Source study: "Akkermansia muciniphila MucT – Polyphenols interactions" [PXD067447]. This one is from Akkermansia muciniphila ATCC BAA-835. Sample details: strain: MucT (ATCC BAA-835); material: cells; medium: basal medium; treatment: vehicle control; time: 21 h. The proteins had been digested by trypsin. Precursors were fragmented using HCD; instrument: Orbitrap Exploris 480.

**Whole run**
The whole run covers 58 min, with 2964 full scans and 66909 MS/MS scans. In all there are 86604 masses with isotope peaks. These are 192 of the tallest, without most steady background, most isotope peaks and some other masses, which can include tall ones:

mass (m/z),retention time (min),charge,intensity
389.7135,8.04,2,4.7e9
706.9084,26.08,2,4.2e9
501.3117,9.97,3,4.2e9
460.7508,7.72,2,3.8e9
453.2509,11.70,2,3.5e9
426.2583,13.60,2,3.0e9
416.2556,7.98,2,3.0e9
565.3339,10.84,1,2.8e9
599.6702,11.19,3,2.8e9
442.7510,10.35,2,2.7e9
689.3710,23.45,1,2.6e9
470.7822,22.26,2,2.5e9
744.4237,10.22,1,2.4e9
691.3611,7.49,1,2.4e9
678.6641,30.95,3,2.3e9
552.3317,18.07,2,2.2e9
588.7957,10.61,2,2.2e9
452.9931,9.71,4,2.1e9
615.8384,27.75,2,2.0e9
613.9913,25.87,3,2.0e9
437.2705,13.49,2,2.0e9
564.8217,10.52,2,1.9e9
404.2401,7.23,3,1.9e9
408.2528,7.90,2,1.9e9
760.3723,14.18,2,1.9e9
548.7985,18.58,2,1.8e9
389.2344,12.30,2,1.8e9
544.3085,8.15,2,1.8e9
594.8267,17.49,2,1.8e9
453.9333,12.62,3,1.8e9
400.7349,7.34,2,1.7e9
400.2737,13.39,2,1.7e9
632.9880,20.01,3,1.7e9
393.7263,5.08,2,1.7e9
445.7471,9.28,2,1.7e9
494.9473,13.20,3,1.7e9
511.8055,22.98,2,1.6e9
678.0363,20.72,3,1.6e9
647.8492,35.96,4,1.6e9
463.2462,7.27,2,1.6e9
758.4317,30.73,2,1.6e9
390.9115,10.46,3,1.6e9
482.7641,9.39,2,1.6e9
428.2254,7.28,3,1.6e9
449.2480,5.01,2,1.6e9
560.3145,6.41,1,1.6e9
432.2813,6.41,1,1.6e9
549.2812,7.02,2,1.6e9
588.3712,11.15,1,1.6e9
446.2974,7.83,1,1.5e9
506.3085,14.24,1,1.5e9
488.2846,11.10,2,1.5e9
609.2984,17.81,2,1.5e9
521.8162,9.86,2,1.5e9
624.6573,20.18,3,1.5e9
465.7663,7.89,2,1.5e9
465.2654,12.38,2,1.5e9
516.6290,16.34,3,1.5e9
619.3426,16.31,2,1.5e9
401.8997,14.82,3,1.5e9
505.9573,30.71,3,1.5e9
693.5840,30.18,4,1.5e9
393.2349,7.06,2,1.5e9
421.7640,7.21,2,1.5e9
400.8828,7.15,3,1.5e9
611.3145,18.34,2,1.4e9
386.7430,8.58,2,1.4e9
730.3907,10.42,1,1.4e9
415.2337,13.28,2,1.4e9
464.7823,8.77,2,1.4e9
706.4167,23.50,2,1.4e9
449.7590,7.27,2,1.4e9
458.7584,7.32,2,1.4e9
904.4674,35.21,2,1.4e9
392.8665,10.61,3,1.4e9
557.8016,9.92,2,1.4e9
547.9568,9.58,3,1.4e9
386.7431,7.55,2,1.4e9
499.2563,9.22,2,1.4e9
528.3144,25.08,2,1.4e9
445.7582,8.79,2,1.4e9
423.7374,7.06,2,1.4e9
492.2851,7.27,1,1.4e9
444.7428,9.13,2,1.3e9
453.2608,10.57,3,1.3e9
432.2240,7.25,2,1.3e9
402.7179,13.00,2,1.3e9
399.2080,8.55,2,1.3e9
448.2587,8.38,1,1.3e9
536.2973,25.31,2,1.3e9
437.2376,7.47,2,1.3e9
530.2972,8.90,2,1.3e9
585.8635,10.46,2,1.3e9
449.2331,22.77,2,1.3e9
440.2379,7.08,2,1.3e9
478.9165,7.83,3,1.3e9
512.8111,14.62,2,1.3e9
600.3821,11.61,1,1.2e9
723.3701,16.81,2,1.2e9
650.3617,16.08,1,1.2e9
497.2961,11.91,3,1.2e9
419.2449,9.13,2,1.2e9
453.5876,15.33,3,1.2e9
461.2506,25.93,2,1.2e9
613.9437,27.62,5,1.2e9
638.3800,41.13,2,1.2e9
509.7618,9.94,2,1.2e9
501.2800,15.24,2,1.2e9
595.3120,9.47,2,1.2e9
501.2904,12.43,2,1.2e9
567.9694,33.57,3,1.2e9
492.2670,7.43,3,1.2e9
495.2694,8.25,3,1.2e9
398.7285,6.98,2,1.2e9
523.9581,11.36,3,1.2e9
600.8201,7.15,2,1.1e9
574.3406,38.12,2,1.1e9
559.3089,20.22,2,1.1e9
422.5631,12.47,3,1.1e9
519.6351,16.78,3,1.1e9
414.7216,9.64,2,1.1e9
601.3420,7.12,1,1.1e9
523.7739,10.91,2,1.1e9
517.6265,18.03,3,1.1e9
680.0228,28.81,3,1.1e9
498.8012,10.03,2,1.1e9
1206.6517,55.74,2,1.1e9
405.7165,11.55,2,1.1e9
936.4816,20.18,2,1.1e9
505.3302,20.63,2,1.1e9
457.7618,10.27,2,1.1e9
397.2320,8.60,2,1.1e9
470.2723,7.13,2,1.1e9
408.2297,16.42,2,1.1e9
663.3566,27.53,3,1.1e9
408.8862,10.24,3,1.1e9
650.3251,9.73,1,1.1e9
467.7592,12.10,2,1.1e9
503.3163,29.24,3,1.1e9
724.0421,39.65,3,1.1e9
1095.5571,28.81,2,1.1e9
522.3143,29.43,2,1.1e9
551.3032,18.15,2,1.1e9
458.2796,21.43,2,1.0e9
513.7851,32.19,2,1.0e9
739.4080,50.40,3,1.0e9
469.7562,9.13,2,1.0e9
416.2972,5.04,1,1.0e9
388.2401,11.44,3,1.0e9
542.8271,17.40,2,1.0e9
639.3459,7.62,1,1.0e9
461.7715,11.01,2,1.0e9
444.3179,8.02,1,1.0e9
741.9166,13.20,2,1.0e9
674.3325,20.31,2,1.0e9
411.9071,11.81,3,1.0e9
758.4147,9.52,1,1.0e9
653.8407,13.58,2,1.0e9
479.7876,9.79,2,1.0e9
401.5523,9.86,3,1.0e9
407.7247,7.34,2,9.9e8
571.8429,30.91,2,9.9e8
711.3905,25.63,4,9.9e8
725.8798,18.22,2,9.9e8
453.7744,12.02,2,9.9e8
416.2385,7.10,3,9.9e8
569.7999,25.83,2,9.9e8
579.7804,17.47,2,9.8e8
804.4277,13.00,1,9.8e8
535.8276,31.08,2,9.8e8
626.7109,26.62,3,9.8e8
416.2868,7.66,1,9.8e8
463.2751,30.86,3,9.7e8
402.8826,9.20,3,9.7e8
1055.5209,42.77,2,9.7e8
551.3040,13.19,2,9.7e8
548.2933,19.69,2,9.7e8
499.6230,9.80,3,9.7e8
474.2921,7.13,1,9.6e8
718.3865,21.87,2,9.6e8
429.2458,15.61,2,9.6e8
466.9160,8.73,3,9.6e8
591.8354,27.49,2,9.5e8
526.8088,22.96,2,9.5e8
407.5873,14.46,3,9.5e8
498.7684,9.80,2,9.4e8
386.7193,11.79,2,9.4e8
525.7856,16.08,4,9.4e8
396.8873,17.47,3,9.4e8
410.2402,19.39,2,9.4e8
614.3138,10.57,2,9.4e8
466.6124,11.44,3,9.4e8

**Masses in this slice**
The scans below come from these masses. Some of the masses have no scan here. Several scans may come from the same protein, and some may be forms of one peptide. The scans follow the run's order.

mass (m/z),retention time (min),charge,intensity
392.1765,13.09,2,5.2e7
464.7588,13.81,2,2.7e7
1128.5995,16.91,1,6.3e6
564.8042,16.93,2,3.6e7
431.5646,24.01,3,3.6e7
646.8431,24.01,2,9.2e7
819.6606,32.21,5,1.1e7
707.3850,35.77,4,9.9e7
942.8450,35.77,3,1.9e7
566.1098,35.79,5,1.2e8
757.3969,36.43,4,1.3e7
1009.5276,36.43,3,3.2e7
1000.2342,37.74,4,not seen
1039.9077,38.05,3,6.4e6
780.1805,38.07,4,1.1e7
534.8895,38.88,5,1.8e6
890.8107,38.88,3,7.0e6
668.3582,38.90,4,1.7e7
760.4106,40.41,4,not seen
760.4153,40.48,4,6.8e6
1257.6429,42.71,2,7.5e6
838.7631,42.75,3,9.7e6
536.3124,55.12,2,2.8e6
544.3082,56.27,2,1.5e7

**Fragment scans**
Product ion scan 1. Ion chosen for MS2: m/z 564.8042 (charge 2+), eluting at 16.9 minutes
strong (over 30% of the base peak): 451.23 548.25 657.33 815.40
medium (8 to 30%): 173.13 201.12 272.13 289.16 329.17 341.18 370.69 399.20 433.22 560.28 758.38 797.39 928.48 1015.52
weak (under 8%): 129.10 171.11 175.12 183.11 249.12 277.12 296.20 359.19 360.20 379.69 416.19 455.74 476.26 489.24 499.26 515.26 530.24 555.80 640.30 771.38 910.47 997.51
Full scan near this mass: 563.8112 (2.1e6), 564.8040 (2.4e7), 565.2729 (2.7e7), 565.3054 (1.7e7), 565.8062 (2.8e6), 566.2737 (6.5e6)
Assigned peaks:
| m/z | ion |
|---|---|
| 657.33 | y6 |
| 815.40 | y8 |
| 1015.52 | y10 |
| 201.12 | b2 |
| 928.48 | y9 |
| 173.13 | a2 |
| 329.17 | y6(2+) |
| 272.13 | y5-17(2+) |
| 758.38 | y7 |
| 797.39 | y8-18 |
| 399.20 | y8-18(2+) |
| 370.69 | y7-18(2+) |
| 560.28 | y5 |
| 175.12 | y1 |
| 455.74 | y9-18(2+) |
| 296.20 | b3-18 |
| 359.19 | SIGT internal |
| 499.26 | y10-18(2+) |
| 910.47 | y9-18 |
| 997.51 | y10-18 |
| 171.11 | IG internal |
| 360.20 | y3 |
| 183.11 | b2-18 |
| 640.30 | y6-17 |
| 379.69 | y7(2+) |
| 555.80 | prec-18(2+) |
| 489.24 | y4 |
Peptide call: ISIGTPAENAR
Probability: 98%
Other contenders: -

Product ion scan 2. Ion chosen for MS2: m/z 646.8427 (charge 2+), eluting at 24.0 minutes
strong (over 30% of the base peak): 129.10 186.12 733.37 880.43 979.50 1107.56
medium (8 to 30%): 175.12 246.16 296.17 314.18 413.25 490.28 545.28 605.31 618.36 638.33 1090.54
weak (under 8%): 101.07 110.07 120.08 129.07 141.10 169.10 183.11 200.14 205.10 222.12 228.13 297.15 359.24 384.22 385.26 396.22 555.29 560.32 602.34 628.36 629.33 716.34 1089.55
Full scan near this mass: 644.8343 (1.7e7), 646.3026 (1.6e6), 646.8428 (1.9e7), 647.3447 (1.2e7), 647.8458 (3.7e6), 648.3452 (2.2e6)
Assigned peaks:
| m/z | ion |
|---|---|
| 880.43 | y7 |
| 979.50 | y8 |
| 1107.56 | y9 |
| 186.12 | b2 |
| 733.37 | y6 |
| 314.18 | b3 |
| 490.28 | y4 |
| 605.31 | y5 |
| 1090.54 | y9-17 |
| 545.28 | y9-18(2+) |
| 413.25 | b4 |
| 246.16 | y2 |
| 296.17 | b3-18 |
| 175.12 | y1 |
| 638.33 | prec-17(2+) |
| 200.14 | QV-28 internal |
| 101.07 | immonium Q |
| 228.13 | QV internal |
| 120.08 | immonium F |
| 169.10 | b2-17 |
| 385.26 | a4 |
| 359.24 | y3 |
| 716.34 | y6-17 |
| 1089.55 | y9-18 |
| 560.32 | b5 |
| 396.22 | b4-17 |
| 297.15 | b3-17 |
Peptide call: GKQVFQDMLAR
Probability: 99%
Other contenders: -

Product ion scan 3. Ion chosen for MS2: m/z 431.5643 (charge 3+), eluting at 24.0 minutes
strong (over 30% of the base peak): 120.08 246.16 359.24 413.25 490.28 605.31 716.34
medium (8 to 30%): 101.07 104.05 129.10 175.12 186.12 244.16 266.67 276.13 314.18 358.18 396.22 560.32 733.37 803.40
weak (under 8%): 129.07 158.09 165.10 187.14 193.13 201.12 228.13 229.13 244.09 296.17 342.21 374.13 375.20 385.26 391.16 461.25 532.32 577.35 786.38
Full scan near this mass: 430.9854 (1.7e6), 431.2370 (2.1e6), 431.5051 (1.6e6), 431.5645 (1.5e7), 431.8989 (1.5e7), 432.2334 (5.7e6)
The same neutral mass as scan 2, in a different charge state and at about the same time. Recurring here: that scan's b4, b5, y1, y2, y3, y4, y5 and y6.
Assigned peaks:
| m/z | ion |
|---|---|
| 120.08 | immonium F |
| 605.31 | y5 |
| 359.24 | y3 |
| 490.28 | y4 |
| 716.34 | y6-17 |
| 246.16 | y2 |
| 413.25 | b4 |
| 175.12 | y1 |
| 733.37 | y6 |
| 101.07 | immonium Q |
| 104.05 | immonium M |
| 560.32 | b5 |
| 186.12 | b2 |
| 314.18 | b3 |
| 396.22 | b4-17 |
| 803.40 | b7 |
| 358.18 | y6-18(2+) |
| 276.13 | FQ internal |
| 229.13 | y2-17 |
| 391.16 | FQD internal |
| 385.26 | a4 |
| 532.32 | a5 |
| 228.13 | QV internal |
| 296.17 | b3-18 |
| 244.09 | QD internal |
| 342.21 | y3-17 |
| 786.38 | b7-17 |
| 158.09 | y1-17 |
Peptide call: GKQVFQDMLAR
Probability: 99%
Other contenders: -

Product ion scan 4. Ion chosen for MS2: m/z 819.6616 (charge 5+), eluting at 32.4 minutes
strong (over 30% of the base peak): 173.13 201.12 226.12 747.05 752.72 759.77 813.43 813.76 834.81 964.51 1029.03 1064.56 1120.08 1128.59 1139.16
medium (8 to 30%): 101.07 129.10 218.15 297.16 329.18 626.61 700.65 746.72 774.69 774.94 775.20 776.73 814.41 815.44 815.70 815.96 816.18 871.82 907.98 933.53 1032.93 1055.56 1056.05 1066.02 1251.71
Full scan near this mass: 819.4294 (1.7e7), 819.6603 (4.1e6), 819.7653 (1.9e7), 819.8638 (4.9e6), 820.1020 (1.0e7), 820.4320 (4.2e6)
Assigned peaks: no assignments
Peptide call: no confident match

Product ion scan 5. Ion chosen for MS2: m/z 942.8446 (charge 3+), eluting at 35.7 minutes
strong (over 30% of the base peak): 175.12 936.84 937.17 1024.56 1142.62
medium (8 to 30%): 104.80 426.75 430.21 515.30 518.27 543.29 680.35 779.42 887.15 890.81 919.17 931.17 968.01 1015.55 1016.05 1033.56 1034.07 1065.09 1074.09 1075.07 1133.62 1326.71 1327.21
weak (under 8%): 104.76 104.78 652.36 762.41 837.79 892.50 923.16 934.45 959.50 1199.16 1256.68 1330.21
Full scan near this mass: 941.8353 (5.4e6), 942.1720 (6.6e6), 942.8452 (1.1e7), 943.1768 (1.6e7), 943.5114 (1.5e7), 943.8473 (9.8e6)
Assigned peaks:
| m/z | ion |
|---|---|
| 937.17 | prec-17(3+) |
| 936.84 | prec-18(3+) |
| 175.12 | y1 |
| 1142.62 | y20(2+) |
| 1024.56 | y18(2+) |
| 1074.09 | y19(2+) |
| 1327.21 | b24(2+)+i |
| 1016.05 | y18-17(2+) |
| 426.75 | y6(2+) |
| 779.42 | b7 |
| 680.35 | b6 |
| 968.01 | y17(2+) |
| 543.29 | b5 |
| 1133.62 | y20-18(2+) |
| 1015.55 | y18-18(2+) |
| 1326.71 | b24(2+) |
| 1065.09 | y19-18(2+) |
| 515.30 | a5 |
| 919.17 | y24(3+) |
| 430.21 | b4 |
| 959.50 | y17-17(2+) |
| 892.50 | b8 |
| 1199.16 | y21(2+) |
| 652.36 | a6 |
| 837.79 | y22(3+) |
Peptide call: APFNLHVLAQEAALAALEDREHVRR
Probability: 90%
Other contenders: -

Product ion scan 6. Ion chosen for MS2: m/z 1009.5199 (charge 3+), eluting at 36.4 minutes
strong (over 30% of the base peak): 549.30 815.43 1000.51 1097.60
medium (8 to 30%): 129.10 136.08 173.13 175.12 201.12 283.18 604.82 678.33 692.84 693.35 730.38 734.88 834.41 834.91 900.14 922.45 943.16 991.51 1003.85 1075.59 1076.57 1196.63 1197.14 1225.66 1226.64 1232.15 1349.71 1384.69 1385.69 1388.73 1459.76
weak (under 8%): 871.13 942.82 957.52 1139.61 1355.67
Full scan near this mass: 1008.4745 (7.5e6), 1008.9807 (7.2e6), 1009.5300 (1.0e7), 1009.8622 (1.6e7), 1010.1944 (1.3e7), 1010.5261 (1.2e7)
Assigned peaks:
| m/z | ion |
|---|---|
| 1097.60 | y10 |
| 815.43 | y7 |
| 549.30 | y10(2+) |
| 173.13 | a2 |
| 283.18 | PGK internal |
| 678.33 | b12(2+) |
| 734.88 | b13(2+) |
| 1003.85 | prec-17(3+) |
| 201.12 | b2 |
| 1197.14 | y21(2+)+i |
| 943.16 | y25(3+)+i |
| 175.12 | y1 |
| 1075.59 | y19(2+) |
| 604.82 | y11-17(2+) |
| 1232.15 | y22(2+) |
| 136.08 | immonium Y |
| 1225.66 | y11 |
| 1196.63 | y21(2+) |
| 730.38 | y13(2+) |
| 1459.76 | y13 |
| 1355.67 | b12 |
| 957.52 | y17(2+) |
| 942.82 | y25(3+) |
| 1139.61 | y20(2+) |
Peptide call: SIESFANQHVLELVAYQPGKPIEETAR
Probability: 90%
Other contenders: -

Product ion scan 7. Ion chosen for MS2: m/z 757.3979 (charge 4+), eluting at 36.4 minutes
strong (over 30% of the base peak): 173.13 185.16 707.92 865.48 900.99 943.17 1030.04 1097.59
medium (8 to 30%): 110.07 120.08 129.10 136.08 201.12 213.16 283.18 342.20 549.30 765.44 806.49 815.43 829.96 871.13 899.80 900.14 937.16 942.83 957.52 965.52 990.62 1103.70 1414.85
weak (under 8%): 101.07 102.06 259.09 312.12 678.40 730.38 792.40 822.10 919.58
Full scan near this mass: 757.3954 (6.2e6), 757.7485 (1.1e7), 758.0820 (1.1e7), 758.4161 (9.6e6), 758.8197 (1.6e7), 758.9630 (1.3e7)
The same neutral mass as scan 6, at another charge and at about the same time. Recurring here: scan 6's b2, y7, y10, y10(2+), y13(2+), y17(2+) and y25(3+).
Assigned peaks:
| m/z | ion |
|---|---|
| 173.13 | a2 |
| 185.16 | VL-28 internal |
| 1097.59 | y10 |
| 943.17 | y25(3+)+i |
| 815.43 | y7 |
| 201.12 | b2 |
| 213.16 | VL internal |
| 549.30 | y10(2+) |
| 900.14 | y24(3+)+i |
| 136.08 | immonium Y |
| 942.83 | y25(3+) |
| 283.18 | PGK internal |
| 110.07 | immonium H |
| 342.20 | VLE internal |
| 120.08 | immonium F |
| 899.80 | y24(3+) |
| 957.52 | y17(2+) |
| 259.09 | EE internal |
| 730.38 | y13(2+) |
| 101.07 | immonium Q |
| 102.06 | immonium E |
Peptide call: SIESFANQHVLELVAYQPGKPIEETAR
Probability: 90%
Other contenders: -

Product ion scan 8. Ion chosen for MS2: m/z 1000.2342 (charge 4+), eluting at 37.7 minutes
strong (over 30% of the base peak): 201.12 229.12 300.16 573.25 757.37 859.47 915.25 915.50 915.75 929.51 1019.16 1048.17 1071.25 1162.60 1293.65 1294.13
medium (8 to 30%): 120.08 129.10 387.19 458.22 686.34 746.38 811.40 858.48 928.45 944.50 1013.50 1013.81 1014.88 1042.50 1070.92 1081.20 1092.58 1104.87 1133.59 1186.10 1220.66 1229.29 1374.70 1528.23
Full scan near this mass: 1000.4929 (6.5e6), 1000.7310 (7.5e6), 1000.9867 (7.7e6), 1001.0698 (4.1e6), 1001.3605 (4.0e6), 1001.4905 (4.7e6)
Assigned peaks:
| m/z | ion |
|---|---|
| 1048.17 | y28(3+) |
| 1019.16 | y27(3+) |
| 757.37 | b8 |
| 573.25 | b6 |
| 929.51 | y9 |
| 229.12 | b2 |
| 1293.65 | y23(2+) |
| 201.12 | a2 |
| 300.16 | b3 |
| 1092.58 | y10 |
| 1081.20 | y29(3+) |
| 686.34 | b7 |
| 1528.23 | y27(2+) |
| 120.08 | immonium F |
| 858.48 | y8 |
| 387.19 | b4 |
| 1104.87 | y30(3+) |
| 1186.10 | y21(2+) |
| 1220.66 | y11 |
Peptide call: DLASGELAVSPENESQFAQAREAFETQYAANAEGKLR
Probability: 90%
Other contenders: -

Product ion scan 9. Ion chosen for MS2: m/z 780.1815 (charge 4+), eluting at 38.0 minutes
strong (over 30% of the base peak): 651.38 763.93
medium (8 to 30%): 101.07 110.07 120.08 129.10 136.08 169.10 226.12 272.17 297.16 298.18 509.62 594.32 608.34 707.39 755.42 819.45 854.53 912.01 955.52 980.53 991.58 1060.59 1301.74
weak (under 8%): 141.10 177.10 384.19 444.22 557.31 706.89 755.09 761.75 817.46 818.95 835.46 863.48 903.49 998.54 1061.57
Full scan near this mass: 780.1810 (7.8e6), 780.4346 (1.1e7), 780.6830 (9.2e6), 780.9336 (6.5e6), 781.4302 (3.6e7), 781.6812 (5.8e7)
Assigned peaks:
| m/z | ion |
|---|---|
| 763.93 | y15(2+) |
| 651.38 | y13(2+) |
| 912.01 | y18(2+) |
| 297.16 | PAQ internal |
| 226.12 | QP internal |
| 819.45 | y16-17(2+) |
| 1301.74 | y13 |
| 129.10 | y1-18 |
| 707.39 | y21(3+) |
| 955.52 | y19(2+) |
| 1060.59 | y21(2+) |
| 608.34 | y18(3+) |
| 120.08 | immonium F |
| 755.42 | y15-17(2+) |
| 509.62 | y15(3+) |
| 101.07 | immonium Q |
| 980.53 | b9-18 |
| 110.07 | immonium H |
| 136.08 | immonium Y |
| 169.10 | PA internal |
| 854.53 | y8 |
| 298.18 | y3-17 |
| 594.32 | PLSPAQ internal |
| 991.58 | y9 |
| 835.46 | b8 |
| 761.75 | y22(3+) |
| 863.48 | y17(2+) |
| 998.54 | b9 |
| 384.19 | SPAQ internal |
| 706.89 | y14-17(2+) |
| 903.49 | y18-17(2+) |
| 817.46 | b8-18 |
| 557.31 | b6-18 |
| 444.22 | b5-18 |
| 177.10 | a2 |
| 141.10 | PA-28 internal |
Peptide call: GFGTVLFLYPLSPAQPQPAAAHAQALRPAK
Probability: 90%
Other contenders: -

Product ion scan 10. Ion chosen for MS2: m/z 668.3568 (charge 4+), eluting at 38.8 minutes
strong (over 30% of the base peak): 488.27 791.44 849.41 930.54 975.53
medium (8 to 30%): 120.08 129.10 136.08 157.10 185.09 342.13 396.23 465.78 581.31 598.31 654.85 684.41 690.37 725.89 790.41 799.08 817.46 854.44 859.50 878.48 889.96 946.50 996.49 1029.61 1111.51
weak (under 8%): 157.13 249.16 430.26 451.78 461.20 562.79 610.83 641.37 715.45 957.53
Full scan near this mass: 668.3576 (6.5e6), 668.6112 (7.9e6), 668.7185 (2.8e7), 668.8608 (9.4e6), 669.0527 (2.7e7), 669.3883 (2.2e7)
Assigned peaks:
| m/z | ion |
|---|---|
| 690.37 | y12(2+) |
| 725.89 | y13(2+) |
| 790.41 | y14(2+) |
| 598.31 | y10(2+) |
| 120.08 | immonium F |
| 654.85 | y11(2+) |
| 854.44 | y15(2+) |
| 889.96 | y16(2+) |
| 946.50 | y17(2+) |
| 610.83 | b11(2+) |
| 562.79 | y9(2+) |
Peptide call: APFNLHVLAQEAALAALEDREHVR
Probability: 90%
Other contenders: -
Likely also present: VFKVQISGAVPSPLFVMGK, 3+, precursor 668.72. Ions: y5 581.31, b6 715.45, y7 791.44, y8 878.48, b9 930.54, y9 975.53, b10 1029.61

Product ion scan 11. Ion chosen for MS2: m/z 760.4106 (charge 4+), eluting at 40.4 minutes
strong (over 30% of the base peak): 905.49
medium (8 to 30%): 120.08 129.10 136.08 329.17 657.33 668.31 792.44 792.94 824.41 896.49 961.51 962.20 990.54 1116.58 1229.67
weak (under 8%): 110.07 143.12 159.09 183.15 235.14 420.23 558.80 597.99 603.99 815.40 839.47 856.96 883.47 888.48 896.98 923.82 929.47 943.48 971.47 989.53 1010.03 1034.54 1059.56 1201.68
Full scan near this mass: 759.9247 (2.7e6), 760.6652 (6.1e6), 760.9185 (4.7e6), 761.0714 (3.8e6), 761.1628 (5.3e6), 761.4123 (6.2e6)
Compared with scan 1, this peptide measures about 1910.02 Da heavier. The peaks in common include that scan's y6, y6(2+) and y8.
Assigned peaks:
| m/z | ion |
|---|---|
| 905.49 | y16(2+) |
| 1116.58 | b11 |
| 129.10 | a2 |
| 657.33 | y6 |
| 136.08 | immonium Y |
| 990.54 | y18(2+) |
| 1229.67 | b12 |
| 961.51 | y26(3+) |
| 329.17 | y6(2+) |
| 792.94 | y14(2+)+i |
| 792.44 | y14(2+) |
| 896.98 | y16-17(2+) |
| 923.82 | y25(3+) |
| 603.99 | y16(3+) |
| 856.96 | y15(2+) |
| 839.47 | b8 |
| 1201.68 | a12 |
| 815.40 | y8 |
| 1059.56 | b10 |
| 558.80 | b11(2+) |
| 159.09 | immonium W |
Peptide call: GVIVRAQDGYGLPEWIRISIGTPAENAR
Probability: 90%
Other contenders: -

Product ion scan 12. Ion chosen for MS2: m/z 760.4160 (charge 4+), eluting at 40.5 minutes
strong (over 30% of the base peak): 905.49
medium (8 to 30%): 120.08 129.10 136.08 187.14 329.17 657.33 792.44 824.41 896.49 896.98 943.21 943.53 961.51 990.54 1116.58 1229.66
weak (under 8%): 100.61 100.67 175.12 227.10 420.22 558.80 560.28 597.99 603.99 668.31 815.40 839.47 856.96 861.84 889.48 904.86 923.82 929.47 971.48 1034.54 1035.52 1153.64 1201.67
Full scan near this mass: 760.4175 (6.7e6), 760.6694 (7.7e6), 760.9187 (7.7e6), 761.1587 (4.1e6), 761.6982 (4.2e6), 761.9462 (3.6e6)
Same precursor as scan 11 and at about the same time. Recurring here: that scan's y8, y14(2+), y15(2+), y16(2+), y16(3+), y18(2+), y25(3+) and y26(3+).
Assigned peaks:
| m/z | ion |
|---|---|
| 905.49 | y16(2+) |
| 1116.58 | b11 |
| 657.33 | y6 |
| 896.49 | b9 |
| 129.10 | a2 |
| 329.17 | y6(2+) |
| 961.51 | y26(3+) |
| 1229.66 | b12 |
| 136.08 | immonium Y |
| 792.44 | y14(2+) |
| 990.54 | y18(2+) |
| 896.98 | y16-17(2+) |
| 603.99 | y16(3+) |
| 856.96 | y15(2+) |
| 815.40 | y8 |
| 839.47 | b8 |
| 1201.67 | a12 |
| 923.82 | y25(3+) |
| 227.10 | PE internal |
| 558.80 | b11(2+) |
| 560.28 | y5 |
| 175.12 | y1 |
Peptide call: GVIVRAQDGYGLPEWIRISIGTPAENAR
Probability: 90%
Other contenders: -

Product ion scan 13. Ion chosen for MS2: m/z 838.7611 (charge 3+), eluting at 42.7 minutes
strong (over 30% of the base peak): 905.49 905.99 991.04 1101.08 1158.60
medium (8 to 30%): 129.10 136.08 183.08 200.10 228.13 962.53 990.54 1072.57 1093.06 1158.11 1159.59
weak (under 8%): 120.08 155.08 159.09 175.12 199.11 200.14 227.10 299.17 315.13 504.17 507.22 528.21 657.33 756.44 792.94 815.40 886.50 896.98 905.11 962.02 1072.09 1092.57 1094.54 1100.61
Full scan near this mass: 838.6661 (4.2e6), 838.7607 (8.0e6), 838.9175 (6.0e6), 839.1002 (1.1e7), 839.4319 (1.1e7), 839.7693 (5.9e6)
Against scan 11, the neutral mass is about 524.35 Da lighter. Shared peaks include that scan's y6, y8, y16(2+) and y18(2+).
Assigned peaks:
| m/z | ion |
|---|---|
| 905.49 | y16(2+) |
| 990.54 | y18(2+) |
| 200.10 | b2 |
| 183.08 | b2-17 |
| 136.08 | immonium Y |
| 815.40 | y8 |
| 315.13 | b3 |
| 657.33 | y6 |
| 159.09 | immonium W |
| 175.12 | y1 |
| 896.98 | y16-17(2+) |
| 962.02 | y17(2+) |
Peptide call: AQDGYGLPEWIRISIGTPAENAR
Probability: 90%
Other contenders: -

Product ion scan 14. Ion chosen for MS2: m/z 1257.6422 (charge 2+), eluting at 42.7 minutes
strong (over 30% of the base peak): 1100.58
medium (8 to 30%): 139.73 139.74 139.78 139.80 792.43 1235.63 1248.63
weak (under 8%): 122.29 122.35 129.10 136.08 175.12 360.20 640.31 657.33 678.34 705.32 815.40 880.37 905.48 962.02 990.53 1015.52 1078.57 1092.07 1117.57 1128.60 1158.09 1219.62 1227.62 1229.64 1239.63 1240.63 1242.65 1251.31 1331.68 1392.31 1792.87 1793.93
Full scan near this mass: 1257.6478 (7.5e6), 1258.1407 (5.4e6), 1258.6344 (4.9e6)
The same neutral mass as scan 13, in a different charge state and at about the same time. The peaks in common include scan 13's y1, y6, y8, y16(2+), y17(2+) and y18(2+).
Assigned peaks:
| m/z | ion |
|---|---|
| 1100.58 | y20(2+) |
| 1248.63 | prec-18(2+) |
| 792.43 | y14(2+) |
| 175.12 | y1 |
| 360.20 | y3 |
| 905.48 | y16(2+) |
| 1158.09 | y21(2+) |
| 657.33 | y6 |
| 1015.52 | y10 |
| 815.40 | y8 |
| 1128.60 | y11 |
| 640.31 | y6-17 |
| 962.02 | y17(2+) |
| 990.53 | y18(2+) |
| 136.08 | immonium Y |
| 1092.07 | y20-17(2+) |
| 705.32 | b7 |
Peptide call: AQDGYGLPEWIRISIGTPAENAR
Probability: 99%
Other contenders: -

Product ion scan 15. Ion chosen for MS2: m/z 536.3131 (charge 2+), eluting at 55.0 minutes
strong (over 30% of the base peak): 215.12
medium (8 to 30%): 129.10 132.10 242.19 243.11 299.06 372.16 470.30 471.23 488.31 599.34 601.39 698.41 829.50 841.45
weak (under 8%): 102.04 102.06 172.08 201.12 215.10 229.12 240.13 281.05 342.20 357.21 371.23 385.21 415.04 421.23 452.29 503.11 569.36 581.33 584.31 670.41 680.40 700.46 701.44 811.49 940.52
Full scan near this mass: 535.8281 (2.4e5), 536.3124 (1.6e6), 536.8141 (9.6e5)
Assigned peaks:
| m/z | ion |
|---|---|
| 215.12 | a2 |
| 243.11 | b2 |
| 829.50 | y7 |
| 372.16 | b3 |
| 470.30 | y4-18 |
| 488.31 | y4 |
| 601.39 | y5 |
| 841.45 | b7 |
| 132.10 | y1 |
| 242.19 | LK internal |
| 471.23 | b4 |
| 700.46 | y6 |
| 811.49 | y7-18 |
| 229.12 | EV internal |
| 371.23 | LKE internal |
| 342.20 | y3-18 |
| 357.21 | KEV internal |
| 584.31 | b5 |
| 102.06 | immonium E |
| 102.04 | a1 |
| 940.52 | b8 |
| 421.23 | b7(2+) |
| 201.12 | EV-28 internal |
Peptide call: (+26)-CIEVLKEVL
Probability: 85%
Other contenders: something unlisted 15%

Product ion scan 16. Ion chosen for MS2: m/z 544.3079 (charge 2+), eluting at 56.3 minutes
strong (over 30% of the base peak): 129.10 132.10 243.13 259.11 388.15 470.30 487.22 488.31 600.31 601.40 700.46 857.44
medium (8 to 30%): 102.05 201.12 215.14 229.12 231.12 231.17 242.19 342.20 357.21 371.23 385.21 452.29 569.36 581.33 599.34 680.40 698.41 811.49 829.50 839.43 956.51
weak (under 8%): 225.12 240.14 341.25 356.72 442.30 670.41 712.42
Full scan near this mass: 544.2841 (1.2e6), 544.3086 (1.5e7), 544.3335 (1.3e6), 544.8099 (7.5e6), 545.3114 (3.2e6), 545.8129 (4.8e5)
Assigned peaks:
| m/z | ion |
|---|---|
| 388.15 | b3 |
| 857.44 | b7 |
| 487.22 | b4 |
| 132.10 | y1 |
| 259.11 | b2 |
| 470.30 | y4-18 |
| 601.40 | y5 |
| 488.31 | y4 |
| 243.13 | IE internal |
| 600.31 | b5 |
| 700.46 | y6 |
| 829.50 | y7 |
| 242.19 | LK internal |
| 839.43 | b7-18 |
| 956.51 | b8 |
| 371.23 | LKE internal |
| 811.49 | y7-18 |
| 357.21 | KEV internal |
| 231.12 | a2 |
| 102.05 | immonium E |
| 215.14 | IE-28 internal |
| 342.20 | y3-18 |
| 229.12 | EV internal |
| 231.17 | y2 |
| 201.12 | EV-28 internal |
| 341.25 | VLK internal |
| 225.12 | IE-18 internal |
Peptide call: (ac)-CIEVLKEVL
Probability: 50%
Other contenders: something unlisted 50%

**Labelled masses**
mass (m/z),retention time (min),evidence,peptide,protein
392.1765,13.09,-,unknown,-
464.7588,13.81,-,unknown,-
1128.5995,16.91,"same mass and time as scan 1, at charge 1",ISIGTPAENAR,hisC
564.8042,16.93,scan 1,ISIGTPAENAR,hisC
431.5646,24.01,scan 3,GKQVFQDMLAR,hisC
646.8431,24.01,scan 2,GKQVFQDMLAR,hisC
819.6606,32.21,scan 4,unknown,-
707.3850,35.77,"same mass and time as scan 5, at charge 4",APFNLHVLAQEAALAALEDREHVRR,hisC
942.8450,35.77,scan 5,APFNLHVLAQEAALAALEDREHVRR,hisC
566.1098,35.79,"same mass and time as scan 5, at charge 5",APFNLHVLAQEAALAALEDREHVRR,hisC
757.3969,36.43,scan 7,SIESFANQHVLELVAYQPGKPIEETAR,hisC
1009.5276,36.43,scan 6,SIESFANQHVLELVAYQPGKPIEETAR,hisC
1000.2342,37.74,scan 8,DLASGELAVSPENESQFAQAREAFETQYAANAEGKLR,Uncharacterized protein (B2UPP3)
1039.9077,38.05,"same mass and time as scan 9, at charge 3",GFGTVLFLYPLSPAQPQPAAAHAQALRPAK,Uncharacterized protein (B2UPP3)
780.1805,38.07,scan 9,GFGTVLFLYPLSPAQPQPAAAHAQALRPAK,Uncharacterized protein (B2UPP3)
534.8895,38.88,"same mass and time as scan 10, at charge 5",APFNLHVLAQEAALAALEDREHVR,hisC
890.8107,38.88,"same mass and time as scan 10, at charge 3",APFNLHVLAQEAALAALEDREHVR,hisC
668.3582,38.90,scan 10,APFNLHVLAQEAALAALEDREHVR,hisC
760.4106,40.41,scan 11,GVIVRAQDGYGLPEWIRISIGTPAENAR,hisC
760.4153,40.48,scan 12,GVIVRAQDGYGLPEWIRISIGTPAENAR,hisC
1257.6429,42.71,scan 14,AQDGYGLPEWIRISIGTPAENAR,hisC
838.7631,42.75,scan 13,AQDGYGLPEWIRISIGTPAENAR,hisC
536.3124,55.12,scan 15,(+26)-CIEVLKEVL,hisC
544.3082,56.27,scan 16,(ac)-CIEVLKEVL (only a guess),"hisC, if the peptide is right"

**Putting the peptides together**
- Scans 1, 2, 3, 5, 6, 7, 10, 11, 12, 13, 14 and 15: 8 peptides of Histidinol-phosphate aminotransferase (hisC, B2UPR9). These scans cover residues 2-28, 254-278 and 316-363 of its 363 residues. Scan 16 may belong here too.
- Scans 8 and 9: 2 peptides of Uncharacterized protein (Amuc_2112, B2UPP3). These scans cover residues 57-123 of its 969 residues.